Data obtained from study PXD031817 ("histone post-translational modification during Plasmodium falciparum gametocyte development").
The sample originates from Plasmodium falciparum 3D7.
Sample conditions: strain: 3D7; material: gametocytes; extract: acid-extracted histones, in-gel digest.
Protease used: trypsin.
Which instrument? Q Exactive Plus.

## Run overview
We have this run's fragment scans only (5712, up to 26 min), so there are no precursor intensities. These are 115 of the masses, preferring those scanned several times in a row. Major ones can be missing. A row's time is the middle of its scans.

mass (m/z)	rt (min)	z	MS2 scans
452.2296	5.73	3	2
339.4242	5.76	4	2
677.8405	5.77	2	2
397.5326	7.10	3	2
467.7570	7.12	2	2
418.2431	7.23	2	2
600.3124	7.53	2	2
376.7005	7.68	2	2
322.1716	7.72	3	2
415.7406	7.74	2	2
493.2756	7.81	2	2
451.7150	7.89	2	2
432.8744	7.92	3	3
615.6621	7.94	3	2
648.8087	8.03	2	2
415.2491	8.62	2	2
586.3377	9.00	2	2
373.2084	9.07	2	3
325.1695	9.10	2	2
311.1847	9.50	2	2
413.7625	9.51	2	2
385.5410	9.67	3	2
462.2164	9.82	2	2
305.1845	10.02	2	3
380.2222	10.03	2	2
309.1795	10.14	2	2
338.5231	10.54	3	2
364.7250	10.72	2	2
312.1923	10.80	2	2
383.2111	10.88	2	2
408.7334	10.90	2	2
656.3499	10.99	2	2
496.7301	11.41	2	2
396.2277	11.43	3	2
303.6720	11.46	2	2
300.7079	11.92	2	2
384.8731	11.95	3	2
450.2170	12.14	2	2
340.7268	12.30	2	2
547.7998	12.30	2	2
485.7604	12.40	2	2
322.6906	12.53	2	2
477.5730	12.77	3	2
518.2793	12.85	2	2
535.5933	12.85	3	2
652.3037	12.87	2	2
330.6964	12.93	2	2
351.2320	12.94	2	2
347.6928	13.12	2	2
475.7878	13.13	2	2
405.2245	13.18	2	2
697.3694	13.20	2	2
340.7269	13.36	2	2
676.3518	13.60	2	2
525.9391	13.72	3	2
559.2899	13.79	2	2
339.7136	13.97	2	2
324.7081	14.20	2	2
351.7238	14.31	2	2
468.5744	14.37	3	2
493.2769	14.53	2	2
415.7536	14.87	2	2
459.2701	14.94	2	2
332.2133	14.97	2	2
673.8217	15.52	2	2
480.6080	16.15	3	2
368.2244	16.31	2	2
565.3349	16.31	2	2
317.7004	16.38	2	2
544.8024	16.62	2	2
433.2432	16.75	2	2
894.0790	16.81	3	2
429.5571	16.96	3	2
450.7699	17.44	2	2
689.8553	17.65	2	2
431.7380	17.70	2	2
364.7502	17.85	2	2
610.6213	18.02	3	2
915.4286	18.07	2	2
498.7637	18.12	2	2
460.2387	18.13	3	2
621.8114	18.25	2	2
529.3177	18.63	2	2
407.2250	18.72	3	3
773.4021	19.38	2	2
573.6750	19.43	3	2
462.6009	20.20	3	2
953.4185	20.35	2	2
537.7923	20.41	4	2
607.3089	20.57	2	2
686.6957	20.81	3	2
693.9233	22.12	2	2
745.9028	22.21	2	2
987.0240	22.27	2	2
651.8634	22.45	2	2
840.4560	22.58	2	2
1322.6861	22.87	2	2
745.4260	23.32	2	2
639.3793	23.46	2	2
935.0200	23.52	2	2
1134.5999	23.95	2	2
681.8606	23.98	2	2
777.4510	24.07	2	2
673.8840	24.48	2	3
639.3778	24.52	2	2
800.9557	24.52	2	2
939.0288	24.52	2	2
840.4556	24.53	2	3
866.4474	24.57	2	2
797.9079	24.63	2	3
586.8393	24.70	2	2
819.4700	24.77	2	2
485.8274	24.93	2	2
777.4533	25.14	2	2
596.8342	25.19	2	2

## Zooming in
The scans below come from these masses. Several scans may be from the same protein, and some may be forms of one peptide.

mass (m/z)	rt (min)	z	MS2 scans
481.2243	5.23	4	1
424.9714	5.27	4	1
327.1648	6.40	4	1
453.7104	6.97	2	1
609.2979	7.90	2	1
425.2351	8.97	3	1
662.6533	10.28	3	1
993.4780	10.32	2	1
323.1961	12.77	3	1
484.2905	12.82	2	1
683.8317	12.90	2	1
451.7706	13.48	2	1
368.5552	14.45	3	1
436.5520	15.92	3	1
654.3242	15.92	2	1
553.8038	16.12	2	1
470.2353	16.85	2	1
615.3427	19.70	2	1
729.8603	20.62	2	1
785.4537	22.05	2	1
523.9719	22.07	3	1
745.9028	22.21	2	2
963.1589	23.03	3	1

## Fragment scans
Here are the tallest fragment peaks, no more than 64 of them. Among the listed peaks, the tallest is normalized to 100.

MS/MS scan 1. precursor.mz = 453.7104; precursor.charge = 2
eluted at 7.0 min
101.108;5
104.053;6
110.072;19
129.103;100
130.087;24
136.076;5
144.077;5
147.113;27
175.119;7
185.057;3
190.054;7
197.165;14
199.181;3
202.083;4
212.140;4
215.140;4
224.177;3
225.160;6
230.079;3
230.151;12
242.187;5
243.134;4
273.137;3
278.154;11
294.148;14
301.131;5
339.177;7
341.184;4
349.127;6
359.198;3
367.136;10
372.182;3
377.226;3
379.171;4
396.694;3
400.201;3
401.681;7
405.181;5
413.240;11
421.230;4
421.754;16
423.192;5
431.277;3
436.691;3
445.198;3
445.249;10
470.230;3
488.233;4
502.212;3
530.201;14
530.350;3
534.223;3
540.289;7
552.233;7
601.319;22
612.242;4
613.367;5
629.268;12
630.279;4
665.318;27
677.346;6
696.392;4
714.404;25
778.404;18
Peak assignments: immonium K = 101.108, immonium M = 104.053, immonium H = 110.072, y1-H2O = 129.103, y1-NH3 = 130.087, immonium Y = 136.076, y1 = 147.113, a2 = 202.083, b2 = 230.079, y2 = 278.154, y5²⁺ = 339.177, b3-H2O = 349.127, b3 = 367.136, y3 = 377.226, y6²⁺ = 396.694, internal HYV = 400.201, precursor-NH3²⁺ = 445.198, b4 = 530.201, y4 = 540.289, b5-NH3 = 612.242, b5 = 629.268, y5 = 677.346
Rank 1: NDHYVMK [0.99]
Protein: non-specific serine/threonine protein kinase (PF3D7_0719200, C0H4N8)

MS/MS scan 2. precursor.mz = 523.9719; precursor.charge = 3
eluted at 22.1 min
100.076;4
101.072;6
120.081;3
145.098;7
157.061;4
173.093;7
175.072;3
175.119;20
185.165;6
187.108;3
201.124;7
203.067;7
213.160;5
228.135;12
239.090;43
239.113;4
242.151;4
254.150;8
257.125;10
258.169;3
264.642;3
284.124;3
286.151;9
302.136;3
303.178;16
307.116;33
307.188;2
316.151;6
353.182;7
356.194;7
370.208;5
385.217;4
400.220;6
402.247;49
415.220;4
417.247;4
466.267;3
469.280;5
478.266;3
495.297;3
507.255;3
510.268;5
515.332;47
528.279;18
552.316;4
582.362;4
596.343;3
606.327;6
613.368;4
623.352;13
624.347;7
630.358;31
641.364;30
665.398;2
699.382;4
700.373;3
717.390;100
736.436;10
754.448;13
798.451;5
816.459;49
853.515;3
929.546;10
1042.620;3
Peak assignments: immonium Q = 101.072, a2 = 145.098, b2 = 173.093, internal SD-CO = 175.072, y1 = 175.119, internal LV-CO = 185.165, internal VS = 187.108, internal TV = 201.124, internal SD = 203.067, internal LV = 213.160, internal VQ = 228.135, internal QL = 242.151, b3-H2O = 254.150, internal QQ = 257.125, y4²⁺ = 258.169, internal VSD-H2O = 284.124, y2-NH3 = 286.151, internal VSD = 302.136, y2 = 303.178, internal SDI = 316.151, internal VQQ = 356.194, internal QQL = 370.208, y3-NH3 = 385.217, b4 = 400.220, y3 = 402.247, internal LVSD = 415.220, internal VQQL = 469.280, b5-H2O = 510.268, y4 = 515.332, b5 = 528.279, a6 = 613.368, b6-H2O = 623.352, y5 = 630.358, b6 = 641.364, y6-H2O = 699.382, y6 = 717.390, b7-H2O = 736.436, b7 = 754.448, y7-H2O = 798.451, y7 = 816.459, b8 = 853.515, y8 = 929.546, y9 = 1042.620
Rank 1: ATVQQLLVSDIVQR [0.99]
Protein: non-specific serine/threonine protein kinase (PF3D7_0719200, C0H4N8)

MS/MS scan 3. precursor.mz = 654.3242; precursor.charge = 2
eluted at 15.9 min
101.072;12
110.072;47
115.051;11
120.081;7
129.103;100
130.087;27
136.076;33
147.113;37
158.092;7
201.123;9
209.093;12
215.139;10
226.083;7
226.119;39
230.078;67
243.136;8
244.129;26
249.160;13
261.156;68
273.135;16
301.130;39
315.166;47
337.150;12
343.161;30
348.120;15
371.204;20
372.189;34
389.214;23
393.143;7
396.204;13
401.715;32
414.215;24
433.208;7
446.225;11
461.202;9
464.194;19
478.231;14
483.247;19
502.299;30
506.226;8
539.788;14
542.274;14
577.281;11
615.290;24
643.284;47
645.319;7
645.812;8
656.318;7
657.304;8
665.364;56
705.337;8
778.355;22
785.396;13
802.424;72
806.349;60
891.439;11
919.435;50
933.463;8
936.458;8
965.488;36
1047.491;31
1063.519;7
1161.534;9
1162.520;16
Peak assignments: immonium Q = 101.072, immonium H = 110.072, b2 = 115.051, y1-H2O = 129.103, y1-NH3 = 130.087, immonium Y = 136.076, y1 = 147.113, b3 = 230.078, y2-NH3 = 244.129, y2 = 261.156, internal YH-CO = 273.135, internal YH = 301.130, a4 = 315.166, b4 = 343.161, y3-H2O = 371.204, y3-NH3 = 372.189, y3 = 389.214, y6²⁺ = 401.715, internal LYH = 414.215, internal YHY = 464.194, a5 = 478.231, y7²⁺ = 483.247, y4 = 502.299, b5 = 506.226, y8²⁺ = 539.788, internal HYIQ = 542.274, internal LYHY = 577.281, a6 = 615.290, b6 = 643.284, precursor-H2O²⁺ = 645.319, precursor-NH3²⁺ = 645.812, y5 = 665.364, a7 = 778.355, y6-NH3 = 785.396, y6 = 802.424, b7 = 806.349, a8 = 891.439, b8 = 919.435, y7 = 965.488, b9 = 1047.491, b10 = 1161.534
Rank 1: GGDLYHYIQNK [0.99]
Protein: non-specific serine/threonine protein kinase (PF3D7_0719200, C0H4N8)

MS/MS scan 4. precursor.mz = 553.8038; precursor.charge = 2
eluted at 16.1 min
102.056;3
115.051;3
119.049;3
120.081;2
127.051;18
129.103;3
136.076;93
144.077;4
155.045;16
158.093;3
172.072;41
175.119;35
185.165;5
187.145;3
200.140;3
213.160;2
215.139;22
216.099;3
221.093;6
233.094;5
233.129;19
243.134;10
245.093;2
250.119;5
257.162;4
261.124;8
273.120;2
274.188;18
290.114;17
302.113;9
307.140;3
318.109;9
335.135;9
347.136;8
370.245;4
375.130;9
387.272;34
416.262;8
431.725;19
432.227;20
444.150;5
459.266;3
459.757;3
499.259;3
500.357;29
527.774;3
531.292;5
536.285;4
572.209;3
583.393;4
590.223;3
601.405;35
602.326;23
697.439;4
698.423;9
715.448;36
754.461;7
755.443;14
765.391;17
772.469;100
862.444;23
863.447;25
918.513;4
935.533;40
Peak assignments: immonium Y = 136.076, a2 = 144.077, b2-NH3 = 155.045, y1-NH3 = 158.093, b2 = 172.072, y1 = 175.119, internal LV-CO = 185.165, internal TI-CO = 187.145, internal LV = 213.160, internal TI = 215.139, internal NT = 216.099, internal YG = 221.093, y2-NH3 = 257.162, internal GNT = 273.120, y2 = 274.188, a3 = 307.140, b3-NH3 = 318.109, b3 = 335.135, y3-NH3 = 370.245, b4-NH3 = 375.130, y3 = 387.272, y8-H2O²⁺ = 459.266, y8-NH3²⁺ = 459.757, y4 = 500.357, y5-H2O = 583.393, b6-NH3 = 590.223, y5 = 601.405, y6-H2O = 697.439, y6-NH3 = 698.423, y6 = 715.448, y7-H2O = 754.461, y7-NH3 = 755.443, y7 = 772.469, y8-NH3 = 918.513, y8 = 935.533
Rank 1: GNYGNTILVR [0.99]
Protein: non-specific serine/threonine protein kinase (PF3D7_0719200, C0H4N8)

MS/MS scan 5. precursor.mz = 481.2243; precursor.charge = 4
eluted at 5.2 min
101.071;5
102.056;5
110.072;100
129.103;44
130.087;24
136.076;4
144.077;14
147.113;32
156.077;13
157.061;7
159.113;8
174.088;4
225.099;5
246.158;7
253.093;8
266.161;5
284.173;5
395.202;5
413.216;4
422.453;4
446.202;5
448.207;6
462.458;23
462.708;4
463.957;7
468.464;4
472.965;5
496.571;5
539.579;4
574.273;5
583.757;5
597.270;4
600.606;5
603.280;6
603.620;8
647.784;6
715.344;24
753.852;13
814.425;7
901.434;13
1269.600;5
Peak assignments: immonium Q = 101.071, immonium E = 102.056, immonium H = 110.072, y1-H2O = 129.103, y1-NH3 = 130.087, y1 = 147.113, a2 = 174.088, internal HS = 225.099, y2-H2O = 266.161, y2 = 284.173, y3-H2O = 395.202, y3 = 413.216, y16³⁺ = 574.273, y17³⁺ = 603.280, b13²⁺ = 647.784, y6 = 715.344, y8 = 901.434
Rank 1: NSSQHSVGSHSVSSQEHK [0.90]
Protein: Uncharacterized protein (PF3D7_0702500, Q8IC42)

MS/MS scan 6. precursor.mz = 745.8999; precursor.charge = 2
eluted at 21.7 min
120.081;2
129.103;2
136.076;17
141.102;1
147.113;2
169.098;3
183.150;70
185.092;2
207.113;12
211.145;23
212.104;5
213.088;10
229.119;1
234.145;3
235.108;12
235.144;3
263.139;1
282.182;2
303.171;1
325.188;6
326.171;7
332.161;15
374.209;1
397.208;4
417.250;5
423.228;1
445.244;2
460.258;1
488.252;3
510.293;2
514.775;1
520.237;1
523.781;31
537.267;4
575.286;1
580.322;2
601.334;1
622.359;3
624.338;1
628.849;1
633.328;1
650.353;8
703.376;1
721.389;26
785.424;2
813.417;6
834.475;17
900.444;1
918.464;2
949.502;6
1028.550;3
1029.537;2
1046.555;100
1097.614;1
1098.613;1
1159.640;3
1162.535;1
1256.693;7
Peak assignments: y1-H2O = 129.103, immonium Y = 136.076, internal AP-CO = 141.102, y1 = 147.113, internal AP = 169.098, internal PI-CO = 183.150, internal PD-CO = 185.092, a2 = 207.113, internal PI = 211.145, internal PN = 212.104, internal PD = 213.088, internal DL = 229.119, y2 = 234.145, b2 = 235.108, internal API = 282.182, internal LPN = 325.188, internal IPD = 326.171, b3 = 332.161, y3 = 397.208, a4 = 417.250, internal PIPD = 423.228, b4 = 445.244, internal PNIY = 488.252, y4 = 510.293, y9-H2O²⁺ = 514.775, y9²⁺ = 523.781, internal PDLPN = 537.267, internal PNIYS = 575.286, y10²⁺ = 580.322, y5 = 624.338, y11²⁺ = 628.849, internal PDLPNI = 650.353, y6-H2O = 703.376, y6 = 721.389, y7 = 834.475, y8 = 949.502, y9-H2O = 1028.550, y9-NH3 = 1029.537, y9 = 1046.555, y10 = 1159.640, y11 = 1256.693
Rank 1: YAPIPDLPNIYSK [0.99]
Protein: non-specific serine/threonine protein kinase (PF3D7_0719200, C0H4N8)

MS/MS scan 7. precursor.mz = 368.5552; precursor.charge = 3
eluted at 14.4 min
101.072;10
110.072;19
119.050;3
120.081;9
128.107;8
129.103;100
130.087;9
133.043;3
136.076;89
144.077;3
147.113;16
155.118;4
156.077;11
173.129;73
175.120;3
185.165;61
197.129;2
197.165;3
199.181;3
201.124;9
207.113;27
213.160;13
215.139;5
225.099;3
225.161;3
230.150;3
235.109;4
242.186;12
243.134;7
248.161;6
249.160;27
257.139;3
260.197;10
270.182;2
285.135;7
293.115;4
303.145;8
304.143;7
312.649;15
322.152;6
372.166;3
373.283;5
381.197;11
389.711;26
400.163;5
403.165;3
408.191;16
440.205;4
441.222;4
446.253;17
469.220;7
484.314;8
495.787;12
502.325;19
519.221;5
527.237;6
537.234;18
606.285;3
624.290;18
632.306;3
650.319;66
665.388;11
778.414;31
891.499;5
Peak assignments: y1-H2O = 129.103, y1-NH3 = 130.087, immonium C(cam) = 133.043, y1 = 147.113, a2 = 185.165, b2 = 213.160, y2-H2O = 230.150, y2 = 248.161, y6-NH3²⁺ = 381.197, y6²⁺ = 389.711, internal LEC(+57.02) = 403.165, y3 = 408.191, y7²⁺ = 446.253, internal LKLE = 484.314, y8²⁺ = 495.787, y4-H2O = 519.221, y4 = 537.234, y5-H2O = 632.306, y5 = 650.319, y6 = 778.414, y7 = 891.499
Rank 1: IVLKLEC(+57.02)TK [0.99]
Protein: Large ribosomal subunit protein eL42 (RPL44, O97231)

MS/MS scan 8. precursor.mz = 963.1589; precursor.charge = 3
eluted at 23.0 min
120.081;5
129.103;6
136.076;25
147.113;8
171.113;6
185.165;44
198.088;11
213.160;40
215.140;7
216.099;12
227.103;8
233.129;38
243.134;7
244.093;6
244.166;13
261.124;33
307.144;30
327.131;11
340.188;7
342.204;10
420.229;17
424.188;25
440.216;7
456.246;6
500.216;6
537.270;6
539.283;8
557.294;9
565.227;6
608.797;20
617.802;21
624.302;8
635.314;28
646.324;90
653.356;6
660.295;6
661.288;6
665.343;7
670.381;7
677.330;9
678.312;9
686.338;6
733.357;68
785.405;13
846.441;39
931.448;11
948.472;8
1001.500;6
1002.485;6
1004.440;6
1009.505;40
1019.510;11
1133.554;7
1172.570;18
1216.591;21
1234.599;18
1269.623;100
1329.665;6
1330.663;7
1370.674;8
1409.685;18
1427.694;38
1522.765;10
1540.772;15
Peak assignments: y1-H2O = 129.103, immonium Y = 136.076, y1 = 147.113, internal IG = 171.113, a2 = 185.165, internal NT-H2O = 198.088, b2 = 213.160, internal TL = 215.140, internal NT = 216.099, internal PE = 227.103, internal PY-CO = 233.129, internal LE = 243.134, internal EN = 244.093, internal PY = 261.124, y2 = 307.144, internal PEL = 340.188, b3 = 342.204, y3 = 420.229, internal PYY = 424.188, internal YYL = 440.216, b4 = 456.246, internal PELC(+57.02) = 500.216, internal PYYL = 537.270, b5-H2O = 539.283, b5 = 557.294, internal PYYLS = 624.302, y10²⁺ = 635.314, y5 = 646.324, b6-NH3 = 653.356, b6 = 670.381, y11-NH3²⁺ = 677.330, y6 = 733.357, b7 = 785.405, y7 = 846.441, b8-NH3 = 931.448, b8 = 948.472, b9-H2O = 1001.500, b9-NH3 = 1002.485, y8 = 1009.505, b9 = 1019.510, b10 = 1133.554, y9 = 1172.570, b11 = 1234.599, y10 = 1269.623, b12-H2O = 1329.665, b12-NH3 = 1330.663, y11 = 1370.674, y12-H2O = 1409.685, y12 = 1427.694, y13-H2O = 1522.765, y13 = 1540.772
Rank 1: VLENTLDYANTLIGTPYYLSPELC(+57.02)K [0.99]
Protein: non-specific serine/threonine protein kinase (PF3D7_0719200, C0H4N8)

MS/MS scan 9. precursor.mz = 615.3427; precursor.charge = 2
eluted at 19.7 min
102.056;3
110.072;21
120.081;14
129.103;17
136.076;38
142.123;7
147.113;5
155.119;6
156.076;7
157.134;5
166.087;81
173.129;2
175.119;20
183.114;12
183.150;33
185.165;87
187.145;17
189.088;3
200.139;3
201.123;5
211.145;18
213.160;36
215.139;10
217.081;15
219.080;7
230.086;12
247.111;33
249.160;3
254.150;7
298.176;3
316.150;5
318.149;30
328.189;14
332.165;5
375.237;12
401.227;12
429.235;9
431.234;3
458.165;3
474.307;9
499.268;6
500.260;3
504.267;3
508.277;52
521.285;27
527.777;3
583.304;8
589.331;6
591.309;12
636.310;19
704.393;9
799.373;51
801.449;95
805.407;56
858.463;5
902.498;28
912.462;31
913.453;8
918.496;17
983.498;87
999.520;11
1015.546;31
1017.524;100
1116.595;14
Peak assignments: immonium E = 102.056, y1 = 175.119, a2 = 185.165, b2 = 213.160, internal PLS = 298.176, internal VDT = 316.150, b3 = 328.189, y3 = 375.237, y7²⁺ = 401.227, b4 = 429.235, y9-H2O²⁺ = 500.260, b5-H2O = 508.277, y5 = 591.309, y6 = 704.393, y7 = 801.449, y8 = 902.498, y9-H2O = 999.520, y9 = 1017.524, y10 = 1116.595
Rank 1: IVDTPLSESLR [0.95]
Protein: Protein transport protein SEC23 (pfsec23, Q8IB60)

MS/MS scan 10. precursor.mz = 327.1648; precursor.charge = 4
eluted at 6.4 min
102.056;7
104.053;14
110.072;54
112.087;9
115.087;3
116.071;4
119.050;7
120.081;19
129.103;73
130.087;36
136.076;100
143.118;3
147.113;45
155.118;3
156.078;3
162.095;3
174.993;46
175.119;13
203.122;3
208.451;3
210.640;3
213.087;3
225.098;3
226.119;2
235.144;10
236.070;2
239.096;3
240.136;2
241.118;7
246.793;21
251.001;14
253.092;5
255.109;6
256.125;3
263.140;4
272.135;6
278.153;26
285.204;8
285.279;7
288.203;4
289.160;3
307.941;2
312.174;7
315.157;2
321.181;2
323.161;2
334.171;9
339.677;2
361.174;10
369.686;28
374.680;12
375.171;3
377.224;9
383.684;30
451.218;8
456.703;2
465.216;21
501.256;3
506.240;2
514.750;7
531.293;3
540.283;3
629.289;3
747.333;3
Compared with scan 1, this peptide measures about 399.22 Da heavier. The peaks in common include scan 1's y1, y2, y3 and y4.
Peak assignments: immonium M = 104.053, immonium H = 110.072, immonium R-NH3 = 112.087, y1-H2O = 129.103, y1-NH3 = 130.087, immonium Y = 136.076, y1 = 147.113, internal DH-CO = 225.098, internal YV-CO = 235.144, internal DH = 253.092, b2-NH3 = 255.109, b6³⁺ = 256.125, internal YV = 263.140, b2 = 272.135, y2 = 278.153, internal RK = 285.204, b5²⁺ = 315.157, b6-H2O²⁺ = 374.680, b6-NH3²⁺ = 375.171, y3 = 377.224, b6²⁺ = 383.684, b7-NH3²⁺ = 456.703, b7²⁺ = 465.216, b8-NH3²⁺ = 506.240, b8²⁺ = 514.750, y4 = 540.283
Rank 1: DRKNDHYVMK [0.99]
Protein: non-specific serine/threonine protein kinase (PF3D7_0719200, C0H4N8)

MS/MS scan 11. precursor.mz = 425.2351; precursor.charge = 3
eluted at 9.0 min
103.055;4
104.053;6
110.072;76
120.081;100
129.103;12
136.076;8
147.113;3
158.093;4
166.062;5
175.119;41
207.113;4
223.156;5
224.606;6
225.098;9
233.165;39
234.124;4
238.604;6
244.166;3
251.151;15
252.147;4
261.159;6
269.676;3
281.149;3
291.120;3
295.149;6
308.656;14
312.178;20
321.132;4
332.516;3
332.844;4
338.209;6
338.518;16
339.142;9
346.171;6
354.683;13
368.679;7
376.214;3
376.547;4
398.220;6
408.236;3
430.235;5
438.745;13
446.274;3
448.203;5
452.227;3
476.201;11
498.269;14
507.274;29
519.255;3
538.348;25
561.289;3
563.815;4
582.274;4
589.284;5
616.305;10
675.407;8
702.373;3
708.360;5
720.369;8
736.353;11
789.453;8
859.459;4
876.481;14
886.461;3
Peak assignments: immonium H = 110.072, immonium F = 120.081, y1-NH3 = 158.093, y1 = 175.119, internal LH-CO = 223.156, internal HS = 225.098, a2 = 233.165, b4-H2O²⁺ = 234.124, internal LH = 251.151, b2 = 261.159, y4²⁺ = 269.676, y2-NH3 = 295.149, y2 = 312.178, internal HSN-H2O = 321.132, y5²⁺ = 338.209, y8³⁺ = 338.518, internal HSN = 339.142, b6²⁺ = 368.679, y9³⁺ = 376.214, y9³⁺+i = 376.547, b3 = 398.220, y3-NH3 = 408.236, y7-NH3²⁺ = 430.235, y7²⁺ = 438.745, internal LHSN = 452.227, internal HSNH = 476.201, y8-H2O²⁺ = 498.269, y8²⁺ = 507.274, y4 = 538.348, y9²⁺ = 563.815, b5-NH3 = 582.274, y5 = 675.407, a6 = 708.360, b6 = 736.353, y6 = 789.453, y7-NH3 = 859.459, y7 = 876.481
Rank 1: FLHSNHILHR [0.99]
Protein: non-specific serine/threonine protein kinase (PF3D7_0719200, C0H4N8)

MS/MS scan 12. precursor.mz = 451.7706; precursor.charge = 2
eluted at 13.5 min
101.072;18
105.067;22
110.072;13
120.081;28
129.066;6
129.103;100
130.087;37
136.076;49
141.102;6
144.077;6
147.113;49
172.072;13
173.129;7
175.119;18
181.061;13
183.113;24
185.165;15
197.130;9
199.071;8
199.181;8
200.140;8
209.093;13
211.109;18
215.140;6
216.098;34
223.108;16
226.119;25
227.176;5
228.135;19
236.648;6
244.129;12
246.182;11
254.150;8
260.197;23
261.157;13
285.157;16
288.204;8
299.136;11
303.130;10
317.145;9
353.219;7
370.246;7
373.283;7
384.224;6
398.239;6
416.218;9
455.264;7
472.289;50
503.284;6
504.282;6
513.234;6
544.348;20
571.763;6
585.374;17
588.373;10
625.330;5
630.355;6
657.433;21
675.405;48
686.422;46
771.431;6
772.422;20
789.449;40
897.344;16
Peak assignments: immonium Q = 101.072, y1-H2O = 129.103, y1-NH3 = 130.087, y1 = 147.113, a2 = 200.140, b2-NH3 = 211.109, b2 = 228.135, y2 = 260.197, internal SSQ = 303.130, y3 = 373.283, internal SSQI = 416.218, b5-NH3 = 513.234, y5 = 588.373, b6-H2O = 625.330, y6 = 675.405, y7-H2O = 771.431, y7-NH3 = 772.422, y7 = 789.449
Rank 1: LNSSQILK [0.99]
Protein: 60S ribosomal protein L7ae/L30e, putative (PF3D7_0419800, Q8I1P0)

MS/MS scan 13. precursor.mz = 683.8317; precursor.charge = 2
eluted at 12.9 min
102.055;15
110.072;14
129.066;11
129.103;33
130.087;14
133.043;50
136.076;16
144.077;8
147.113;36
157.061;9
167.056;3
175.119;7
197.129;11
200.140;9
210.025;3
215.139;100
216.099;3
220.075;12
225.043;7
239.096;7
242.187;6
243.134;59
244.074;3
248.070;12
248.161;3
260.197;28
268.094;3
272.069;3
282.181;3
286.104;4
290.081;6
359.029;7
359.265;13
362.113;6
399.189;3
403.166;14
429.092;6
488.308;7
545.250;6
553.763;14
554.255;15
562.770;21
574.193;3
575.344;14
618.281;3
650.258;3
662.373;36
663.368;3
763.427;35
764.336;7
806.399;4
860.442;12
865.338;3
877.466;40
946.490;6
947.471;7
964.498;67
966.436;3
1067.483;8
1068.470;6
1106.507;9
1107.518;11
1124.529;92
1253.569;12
Peak assignments: immonium E = 102.055, y1-H2O = 129.103, y1-NH3 = 130.087, immonium C(cam) = 133.043, y1 = 147.113, a2 = 215.139, internal NT = 216.099, internal C(+57.02)S-CO = 220.075, y2-H2O = 242.187, b2 = 243.134, internal C(+57.02)S = 248.070, y2 = 260.197, internal EC(+57.02)-H2O = 272.069, internal EC(+57.02) = 290.081, y3 = 359.265, internal C(+57.02)SN = 362.113, b3 = 403.166, y4 = 488.308, y10-H2O²⁺ = 553.763, y10-NH3²⁺ = 554.255, y10²⁺ = 562.770, y5 = 575.344, y11-H2O²⁺ = 618.281, y6 = 662.373, y7 = 763.427, y8-NH3 = 860.442, y8 = 877.466, y9-H2O = 946.490, y9-NH3 = 947.471, y9 = 964.498, y10-H2O = 1106.507, y10-H2O+i = 1107.518, y10 = 1124.529, y11 = 1253.569
Rank 1: LEC(+57.02)SNTSSEVLK [0.99]
Protein: EH domain-containing protein (PF3D7_0304200, Q9NLB8)

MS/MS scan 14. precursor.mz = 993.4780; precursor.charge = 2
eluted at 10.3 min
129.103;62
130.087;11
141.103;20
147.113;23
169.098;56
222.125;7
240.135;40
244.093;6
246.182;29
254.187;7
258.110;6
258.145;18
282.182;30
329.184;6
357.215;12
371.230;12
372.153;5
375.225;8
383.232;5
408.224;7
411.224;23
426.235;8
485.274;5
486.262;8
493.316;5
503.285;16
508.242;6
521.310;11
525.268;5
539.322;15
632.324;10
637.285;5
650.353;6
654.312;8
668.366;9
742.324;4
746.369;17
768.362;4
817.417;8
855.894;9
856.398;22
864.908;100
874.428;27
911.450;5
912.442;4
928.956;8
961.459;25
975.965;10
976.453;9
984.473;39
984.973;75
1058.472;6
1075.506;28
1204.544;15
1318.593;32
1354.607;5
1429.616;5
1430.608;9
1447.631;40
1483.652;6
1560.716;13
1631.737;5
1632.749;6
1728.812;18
Peak assignments: y1-H2O = 129.103, y1-NH3 = 130.087, internal PA-CO = 141.103, y1 = 147.113, internal PA = 169.098, b2-H2O = 240.135, internal EN = 244.093, y2 = 246.182, internal EQ = 258.110, b2 = 258.145, internal PAI = 282.182, y3-H2O = 357.215, internal NEQ = 372.153, y3 = 375.225, b4-H2O = 408.224, internal PAIE = 411.224, b4 = 426.235, y4-H2O = 485.274, y4-NH3 = 486.262, y4 = 503.285, b5-H2O = 521.310, internal PAIEN = 525.268, b5 = 539.322, y5 = 632.324, b6-H2O = 650.353, internal PAIENE = 654.312, b6 = 668.366, y6 = 746.369, y7 = 817.417, y16-H2O²⁺ = 855.894, y16-NH3²⁺ = 856.398, y16²⁺ = 864.908, y8 = 874.428, b8 = 911.450, y17²⁺ = 928.956, y9 = 961.459, precursor-H2O²⁺ = 984.473, precursor-NH3²⁺ = 984.973, y10-NH3 = 1058.472, y10 = 1075.506, y11 = 1204.544, y12 = 1318.593, y13-H2O = 1429.616, y13-NH3 = 1430.608, y13 = 1447.631, b14 = 1483.652, y14 = 1560.716, y15 = 1631.737, y15+i = 1632.749, y16 = 1728.812
Rank 1: EKPAIENENSGANEQEVK [0.99]
Protein: non-specific serine/threonine protein kinase (PF3D7_0719200, C0H4N8)

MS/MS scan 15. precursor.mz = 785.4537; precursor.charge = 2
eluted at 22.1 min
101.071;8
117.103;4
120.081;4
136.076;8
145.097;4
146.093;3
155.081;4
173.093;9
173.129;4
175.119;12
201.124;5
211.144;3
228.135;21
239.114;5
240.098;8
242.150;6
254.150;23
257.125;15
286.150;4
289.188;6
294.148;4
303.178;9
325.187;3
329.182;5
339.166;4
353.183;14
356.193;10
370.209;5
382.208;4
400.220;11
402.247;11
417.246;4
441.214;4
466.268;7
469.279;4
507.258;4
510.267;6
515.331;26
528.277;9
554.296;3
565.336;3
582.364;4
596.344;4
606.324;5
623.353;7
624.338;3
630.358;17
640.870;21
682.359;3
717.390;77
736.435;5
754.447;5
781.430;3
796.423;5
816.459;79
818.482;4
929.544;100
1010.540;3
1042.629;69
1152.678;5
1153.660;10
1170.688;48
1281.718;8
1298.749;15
Same neutral mass as scan 2, in a different charge state and at about the same time. The peaks in common include that scan's y2, y3, y4, y5, y6, y7, y8 and y9.
Peak assignments: immonium Q = 101.071, a2 = 145.097, b2-H2O = 155.081, b2 = 173.093, internal TV-CO = 173.129, y1 = 175.119, internal TV = 201.124, internal VQ = 228.135, internal QL = 242.150, b3-H2O = 254.150, internal QQ = 257.125, y2-NH3 = 286.150, y2 = 303.178, internal TVQ = 329.182, internal VQQ = 356.193, internal QQL = 370.209, b4-H2O = 382.208, b4 = 400.220, y3 = 402.247, internal VQQL = 469.279, b5-H2O = 510.267, y4 = 515.331, b5 = 528.277, b6-H2O = 623.353, b6-NH3 = 624.338, y5 = 630.358, y11-H2O²⁺ = 640.870, y6 = 717.390, b7-H2O = 736.435, b7 = 754.447, y7 = 816.459, y8 = 929.544, y9 = 1042.629, y10-H2O = 1152.678, y10-NH3 = 1153.660, y10 = 1170.688, y11-NH3 = 1281.718, y11 = 1298.749
Rank 1: ATVQQLLVSDIVQR [0.99]
Protein: non-specific serine/threonine protein kinase (PF3D7_0719200, C0H4N8)

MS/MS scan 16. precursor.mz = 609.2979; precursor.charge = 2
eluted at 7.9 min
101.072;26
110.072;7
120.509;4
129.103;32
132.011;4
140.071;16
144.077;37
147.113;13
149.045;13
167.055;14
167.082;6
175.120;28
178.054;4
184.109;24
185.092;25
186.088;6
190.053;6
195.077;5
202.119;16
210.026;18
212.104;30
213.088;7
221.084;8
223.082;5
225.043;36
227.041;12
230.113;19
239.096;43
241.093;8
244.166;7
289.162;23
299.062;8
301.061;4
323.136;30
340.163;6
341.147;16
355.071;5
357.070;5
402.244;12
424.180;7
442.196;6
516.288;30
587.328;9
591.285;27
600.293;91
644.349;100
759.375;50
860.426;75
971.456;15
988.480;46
Peak assignments: a1 = 101.072, y1 = 175.120, internal AN = 186.088, a2 = 202.119, b2-H2O = 212.104, b2-NH3 = 213.088, b2 = 230.113, y2 = 289.162, b3-H2O = 340.163, b3-NH3 = 341.147, y3 = 402.244, b4-NH3 = 442.196, y4 = 516.288, y5 = 587.328, precursor-H2O²⁺ = 600.293, y6 = 644.349, y7 = 759.375, y8 = 860.426, y9-NH3 = 971.456, y9 = 988.480
Rank 1: QTQTDGANINR [0.99]
Protein: Kinesin-13, putative (PF3D7_1245100, Q8I4Y0)

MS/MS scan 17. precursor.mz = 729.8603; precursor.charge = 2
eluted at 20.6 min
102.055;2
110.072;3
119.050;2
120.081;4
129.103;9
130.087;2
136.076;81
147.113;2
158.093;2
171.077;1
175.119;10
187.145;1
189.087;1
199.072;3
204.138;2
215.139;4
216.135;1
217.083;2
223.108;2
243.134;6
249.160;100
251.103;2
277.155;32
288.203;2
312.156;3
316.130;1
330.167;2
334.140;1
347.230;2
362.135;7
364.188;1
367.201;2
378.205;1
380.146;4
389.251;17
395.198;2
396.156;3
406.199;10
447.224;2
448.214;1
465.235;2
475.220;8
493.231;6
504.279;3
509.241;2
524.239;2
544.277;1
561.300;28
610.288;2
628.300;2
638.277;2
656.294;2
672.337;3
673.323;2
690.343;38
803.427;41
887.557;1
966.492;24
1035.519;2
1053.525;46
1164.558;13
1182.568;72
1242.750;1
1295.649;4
Peak assignments: immonium E = 102.055, immonium Y = 136.076, y1-NH3 = 158.093, y1 = 175.119, internal TL-CO = 187.145, internal ES-CO = 189.087, internal ES-H2O = 199.072, internal TL = 215.139, internal ES = 217.083, internal SY-CO = 223.108, internal IE = 243.134, a2 = 249.160, internal SY = 251.103, b2 = 277.155, y2 = 288.203, internal IES-H2O = 312.156, internal IES = 330.167, internal ESY-H2O = 362.135, internal SYI = 364.188, a3 = 378.205, internal ESY = 380.146, y3 = 389.251, b3 = 406.199, a4 = 465.235, b4-H2O = 475.220, b4 = 493.231, y4 = 504.279, y5-NH3 = 544.277, y5 = 561.300, a5 = 628.300, b5-H2O = 638.277, b5 = 656.294, y6-H2O = 672.337, y6-NH3 = 673.323, y6 = 690.343, y7 = 803.427, y8 = 966.492, y9-H2O = 1035.519, y9 = 1053.525, y10-H2O = 1164.558, y10 = 1182.568, y11 = 1295.649
Rank 1: YIESYIEGDTLR [0.99]
Protein: non-specific serine/threonine protein kinase (PF3D7_0719200, C0H4N8)

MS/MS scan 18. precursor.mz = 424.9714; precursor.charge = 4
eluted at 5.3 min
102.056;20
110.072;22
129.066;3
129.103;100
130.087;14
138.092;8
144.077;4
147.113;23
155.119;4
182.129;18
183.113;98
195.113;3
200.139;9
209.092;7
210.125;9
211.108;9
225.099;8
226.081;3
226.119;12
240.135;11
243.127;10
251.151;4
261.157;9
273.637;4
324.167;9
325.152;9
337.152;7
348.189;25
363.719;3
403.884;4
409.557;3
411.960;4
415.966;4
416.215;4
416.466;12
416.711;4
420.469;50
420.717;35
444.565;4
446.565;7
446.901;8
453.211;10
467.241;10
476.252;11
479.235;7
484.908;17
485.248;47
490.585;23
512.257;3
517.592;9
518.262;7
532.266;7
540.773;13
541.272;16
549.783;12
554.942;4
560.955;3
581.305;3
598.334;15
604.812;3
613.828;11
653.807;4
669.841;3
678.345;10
Peak assignments: immonium E = 102.056, immonium H = 110.072, y1-H2O = 129.103, y1-NH3 = 130.087, y1 = 147.113, a2 = 200.139, b2-H2O = 210.125, b2-NH3 = 211.108, internal HS = 225.099, y4²⁺ = 243.127, internal IH = 251.151, y2 = 261.157, b3-H2O = 324.167, b3-NH3 = 325.152, y3 = 348.189, y6²⁺ = 363.719, y10³⁺ = 409.557, precursor-H2O⁴⁺ = 420.469, precursor-NH3⁴⁺ = 420.717, b4-H2O = 453.211, y4-H2O = 467.241, y8-H2O²⁺ = 476.252, y4 = 485.248, y12³⁺ = 490.585, b13³⁺ = 517.592, y9-H2O²⁺ = 540.773, b9-H2O²⁺ = 541.272, y9²⁺ = 549.783, b5-H2O = 581.305, y5 = 598.334, y10²⁺ = 613.828, y11-NH3²⁺ = 669.841, y11²⁺ = 678.345
Rank 1: QVNEKEENKIHSNK [0.99]
Protein: Asparagine-rich protein (PF3D7_1470700, Q8IKD1)

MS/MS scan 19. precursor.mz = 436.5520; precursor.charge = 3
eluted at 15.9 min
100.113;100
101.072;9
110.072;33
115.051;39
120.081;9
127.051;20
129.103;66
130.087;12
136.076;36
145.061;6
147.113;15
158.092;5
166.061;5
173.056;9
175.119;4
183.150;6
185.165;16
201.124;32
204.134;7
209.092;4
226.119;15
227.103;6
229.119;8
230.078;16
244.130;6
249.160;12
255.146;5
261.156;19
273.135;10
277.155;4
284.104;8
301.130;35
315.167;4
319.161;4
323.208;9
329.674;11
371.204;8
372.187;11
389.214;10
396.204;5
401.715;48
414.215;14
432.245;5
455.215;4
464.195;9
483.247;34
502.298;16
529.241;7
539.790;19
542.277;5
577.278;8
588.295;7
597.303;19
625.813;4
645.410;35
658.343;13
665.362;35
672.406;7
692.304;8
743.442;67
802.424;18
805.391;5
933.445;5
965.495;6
Same neutral mass as scan 3, at another charge and at about the same time. Shared peaks include scan 3's y2, y3, y4, y5, y6, y6²⁺, y7²⁺ and y8²⁺.
Peak assignments: immonium Q = 101.072, immonium H = 110.072, b2 = 115.051, y1-H2O = 129.103, y1-NH3 = 130.087, immonium Y = 136.076, y1 = 147.113, b3 = 230.078, y2-NH3 = 244.130, y2 = 261.156, y3-H2O = 371.204, y3-NH3 = 372.187, y3 = 389.214, y6²⁺ = 401.715, internal LYH = 414.215, internal YHY = 464.195, y7²⁺ = 483.247, y4 = 502.298, internal DLYH = 529.241, y8²⁺ = 539.790, internal HYIQ = 542.277, internal LYHY = 577.278, y9-H2O²⁺ = 588.295, y9²⁺ = 597.303, y10²⁺ = 625.813, y5 = 665.362, y6 = 802.424
Rank 1: GGDLYHYIQNK [0.99]
Protein: non-specific serine/threonine protein kinase (PF3D7_0719200, C0H4N8)

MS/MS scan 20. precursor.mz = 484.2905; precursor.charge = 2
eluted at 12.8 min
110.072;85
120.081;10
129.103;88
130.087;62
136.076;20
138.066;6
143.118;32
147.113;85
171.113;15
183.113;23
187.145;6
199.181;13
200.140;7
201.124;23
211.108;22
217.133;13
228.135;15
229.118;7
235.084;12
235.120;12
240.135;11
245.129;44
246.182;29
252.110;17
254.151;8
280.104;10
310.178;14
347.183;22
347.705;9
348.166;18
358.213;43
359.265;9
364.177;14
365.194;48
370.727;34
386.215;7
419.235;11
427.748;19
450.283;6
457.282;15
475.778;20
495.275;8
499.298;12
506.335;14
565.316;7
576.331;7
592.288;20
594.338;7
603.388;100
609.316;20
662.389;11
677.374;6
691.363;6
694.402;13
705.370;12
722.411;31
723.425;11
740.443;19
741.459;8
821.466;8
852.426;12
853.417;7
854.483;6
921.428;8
Peak assignments: immonium H = 110.072, immonium F = 120.081, y1-H2O = 129.103, y1-NH3 = 130.087, y1 = 147.113, a2 = 200.140, b2-NH3 = 211.108, internal PF-CO = 217.133, b2 = 228.135, internal HP = 235.120, internal PF = 245.129, y2 = 246.182, internal NH = 252.110, b3-H2O = 347.183, b3-NH3 = 348.166, internal PFI = 358.213, y3 = 359.265, b3 = 365.194, y6²⁺ = 370.727, y7-NH3²⁺ = 419.235, y7²⁺ = 427.748, internal PFIV = 457.282, precursor-NH3²⁺ = 475.778, internal HPFI = 495.275, y4 = 506.335, b5-NH3 = 592.288, y5 = 603.388, b5 = 609.316, b6-NH3 = 705.370, y6-NH3 = 723.425, y6 = 740.443, b7 = 821.466, y7 = 854.483
Rank 1: LNHPFIVK [0.99]
Protein: non-specific serine/threonine protein kinase (PF3D7_0719200, C0H4N8)
Likely co-fragmented peptide: RTQLVDTADKFR, charge 3, m/z 483.93; its peaks: b3 = 386.215, y3 = 450.283, b4 = 499.298, y7 = 852.426

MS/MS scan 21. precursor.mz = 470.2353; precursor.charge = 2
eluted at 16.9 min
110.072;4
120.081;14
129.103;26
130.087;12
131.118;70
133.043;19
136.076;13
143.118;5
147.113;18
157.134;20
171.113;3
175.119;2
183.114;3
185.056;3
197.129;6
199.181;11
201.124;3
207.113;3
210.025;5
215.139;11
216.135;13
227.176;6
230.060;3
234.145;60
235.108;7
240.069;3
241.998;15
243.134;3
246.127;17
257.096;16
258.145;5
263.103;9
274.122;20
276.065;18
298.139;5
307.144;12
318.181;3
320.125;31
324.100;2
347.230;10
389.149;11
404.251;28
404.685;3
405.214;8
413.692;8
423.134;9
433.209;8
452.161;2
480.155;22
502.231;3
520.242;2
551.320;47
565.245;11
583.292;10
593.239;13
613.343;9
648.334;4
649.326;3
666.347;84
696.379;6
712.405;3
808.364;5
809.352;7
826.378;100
Peak assignments: immonium F = 120.081, y1-H2O = 129.103, y1-NH3 = 130.087, immonium C(cam) = 133.043, internal GI-CO = 143.118, y1 = 147.113, internal GI = 171.113, internal IS-H2O = 183.114, internal IS = 201.124, y2-H2O = 216.135, y2 = 234.145, internal DF-CO = 235.108, a2 = 246.127, internal GIS = 258.145, internal DF = 263.103, b2 = 274.122, internal C(+57.02)D = 276.065, internal FGI = 318.181, internal DFG = 320.125, y3 = 347.230, b3 = 389.149, y4 = 404.251, y7-H2O²⁺ = 404.685, internal FGIS = 405.214, y7²⁺ = 413.692, internal C(+57.02)DF = 423.134, internal DFGI = 433.209, internal C(+57.02)DFG = 480.155, y5 = 551.320, a5 = 565.245, b5 = 593.239, y6-H2O = 648.334, y6-NH3 = 649.326, y6 = 666.347, y7-H2O = 808.364, y7-NH3 = 809.352, y7 = 826.378
Rank 1: LC(+57.02)DFGISK [0.99]
Protein: non-specific serine/threonine protein kinase (PF3D7_0719200, C0H4N8)

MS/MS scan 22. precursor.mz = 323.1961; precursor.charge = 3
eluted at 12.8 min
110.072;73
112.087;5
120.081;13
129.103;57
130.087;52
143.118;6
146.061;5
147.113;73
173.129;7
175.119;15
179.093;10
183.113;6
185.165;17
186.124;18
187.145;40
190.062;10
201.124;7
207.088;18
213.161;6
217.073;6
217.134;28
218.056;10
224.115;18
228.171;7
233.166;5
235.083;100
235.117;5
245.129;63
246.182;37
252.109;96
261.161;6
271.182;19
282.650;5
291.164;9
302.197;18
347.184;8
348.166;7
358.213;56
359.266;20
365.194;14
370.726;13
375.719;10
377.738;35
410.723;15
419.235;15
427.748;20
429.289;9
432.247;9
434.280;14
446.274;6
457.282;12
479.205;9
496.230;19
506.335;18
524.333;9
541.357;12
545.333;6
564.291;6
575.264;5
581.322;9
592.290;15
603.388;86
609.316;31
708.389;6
The same neutral mass as scan 20, at another charge and at about the same time. The peaks in common include scan 20's b5, y1, y2, y3, y4, y5, y6²⁺ and y7²⁺.
Peak assignments: immonium H = 110.072, immonium F = 120.081, y1-H2O = 129.103, y1-NH3 = 130.087, y1 = 147.113, y2-H2O = 228.171, y2 = 246.182, y5²⁺ = 302.197, b3-H2O = 347.184, b3-NH3 = 348.166, internal PFI = 358.213, y3 = 359.266, b3 = 365.194, y6²⁺ = 370.726, y7-NH3²⁺ = 419.235, y7²⁺ = 427.748, internal PFIV = 457.282, internal NHPF = 496.230, y4 = 506.335, a5 = 581.322, b5-NH3 = 592.290, y5 = 603.388, b5 = 609.316
Rank 1: LNHPFIVK [0.99]
Protein: non-specific serine/threonine protein kinase (PF3D7_0719200, C0H4N8)

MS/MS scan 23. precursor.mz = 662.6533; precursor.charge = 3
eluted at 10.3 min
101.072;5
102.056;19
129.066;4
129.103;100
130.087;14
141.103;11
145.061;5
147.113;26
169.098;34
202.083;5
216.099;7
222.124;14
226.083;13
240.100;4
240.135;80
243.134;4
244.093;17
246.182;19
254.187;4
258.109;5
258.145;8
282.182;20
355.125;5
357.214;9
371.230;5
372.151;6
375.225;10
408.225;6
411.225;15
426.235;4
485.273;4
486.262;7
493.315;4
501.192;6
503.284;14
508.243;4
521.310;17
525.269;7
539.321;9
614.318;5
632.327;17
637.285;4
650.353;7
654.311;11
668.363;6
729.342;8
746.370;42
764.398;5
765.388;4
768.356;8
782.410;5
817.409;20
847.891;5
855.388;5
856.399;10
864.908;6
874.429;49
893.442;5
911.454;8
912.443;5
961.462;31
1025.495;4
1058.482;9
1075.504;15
The same neutral mass as scan 14, at another charge and at about the same time. Recurring here: scan 14's y4, y5, y6, y7, y8, y9, y10 and y16²⁺.
Peak assignments: immonium Q = 101.072, a1 = 102.056, internal GA = 129.066, y1-H2O = 129.103, y1-NH3 = 130.087, internal SG = 145.061, y1 = 147.113, b3-H2O²⁺ = 169.098, internal NS = 202.083, internal SGA = 216.099, internal EN-H2O = 226.083, internal EQ-H2O = 240.100, b2-H2O = 240.135, internal IE = 243.134, internal EN = 244.093, y2 = 246.182, internal EQ = 258.109, b2 = 258.145, internal PAI = 282.182, y3-H2O = 357.214, internal NEQ = 372.151, y3 = 375.225, b4-H2O = 408.225, internal PAIE = 411.225, b4 = 426.235, y4-H2O = 485.273, y4-NH3 = 486.262, internal NEQE = 501.192, y4 = 503.284, b5-H2O = 521.310, internal PAIEN = 525.269, b5 = 539.321, y5-H2O = 614.318, y5 = 632.327, b6-H2O = 650.353, internal PAIENE = 654.311, b6 = 668.363, y6-NH3 = 729.342, y6 = 746.370, b7-H2O = 764.398, b7 = 782.410, y7 = 817.409, y16²⁺ = 864.908, y8 = 874.429, b8-H2O = 893.442, b8 = 911.454, y9 = 961.462, b9 = 1025.495, y10-NH3 = 1058.482, y10 = 1075.504
Rank 1: EKPAIENENSGANEQEVK [0.99]
Protein: non-specific serine/threonine protein kinase (PF3D7_0719200, C0H4N8)

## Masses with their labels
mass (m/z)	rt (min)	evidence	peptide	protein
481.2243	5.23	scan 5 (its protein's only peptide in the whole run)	NSSQHSVGSHSVSSQEHK	Uncharacterized protein (Q8IC42) (rests on one peptide)
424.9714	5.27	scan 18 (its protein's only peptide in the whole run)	QVNEKEENKIHSNK	Asparagine-rich protein (Q8IKD1) (rests on one peptide)
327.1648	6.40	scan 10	DRKNDHYVMK	non-specific serine/threonine protein kinase (C0H4N8)
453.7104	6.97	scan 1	NDHYVMK	non-specific serine/threonine protein kinase (C0H4N8)
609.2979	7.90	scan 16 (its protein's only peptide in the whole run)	QTQTDGANINR	Kinesin-13, putative (Q8I4Y0) (rests on one peptide)
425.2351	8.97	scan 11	FLHSNHILHR	non-specific serine/threonine protein kinase (C0H4N8)
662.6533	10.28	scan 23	EKPAIENENSGANEQEVK	non-specific serine/threonine protein kinase (C0H4N8)
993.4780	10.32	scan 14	EKPAIENENSGANEQEVK	non-specific serine/threonine protein kinase (C0H4N8)
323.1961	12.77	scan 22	LNHPFIVK	non-specific serine/threonine protein kinase (C0H4N8)
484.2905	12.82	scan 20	LNHPFIVK	non-specific serine/threonine protein kinase (C0H4N8)
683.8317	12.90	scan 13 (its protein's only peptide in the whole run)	LEC(+57.02)SNTSSEVLK	EH domain-containing protein (Q9NLB8) (rests on one peptide)
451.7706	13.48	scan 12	LNSSQILK	60S ribosomal protein L7ae/L30e, putative (Q8I1P0)
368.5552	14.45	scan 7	IVLKLEC(+57.02)TK	RPL44
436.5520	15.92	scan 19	GGDLYHYIQNK	non-specific serine/threonine protein kinase (C0H4N8)
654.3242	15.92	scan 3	GGDLYHYIQNK	non-specific serine/threonine protein kinase (C0H4N8)
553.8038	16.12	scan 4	GNYGNTILVR	non-specific serine/threonine protein kinase (C0H4N8)
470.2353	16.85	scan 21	LC(+57.02)DFGISK	non-specific serine/threonine protein kinase (C0H4N8)
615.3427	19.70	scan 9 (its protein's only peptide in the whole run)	IVDTPLSESLR	pfsec23 (rests on one peptide)
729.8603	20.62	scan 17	YIESYIEGDTLR	non-specific serine/threonine protein kinase (C0H4N8)
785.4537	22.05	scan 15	ATVQQLLVSDIVQR	non-specific serine/threonine protein kinase (C0H4N8)
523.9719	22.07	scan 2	ATVQQLLVSDIVQR	non-specific serine/threonine protein kinase (C0H4N8)
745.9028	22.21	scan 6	YAPIPDLPNIYSK	non-specific serine/threonine protein kinase (C0H4N8)
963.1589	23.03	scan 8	VLENTLDYANTLIGTPYYLSPELC(+57.02)K	non-specific serine/threonine protein kinase (C0H4N8)

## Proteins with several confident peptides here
- Scans 1, 2, 3, 4, 6, 8, 10, 11, 14, 15, 17, 19, 20, 21, 22 and 23: 12 peptides of non-specific serine/threonine protein kinase (PF3D7_0719200, C0H4N8). These scans cover residues 13-32, 57-76, 84-94, 119-128, 145-177, 219-231, 249-262 and 284-301 of its 310 residues.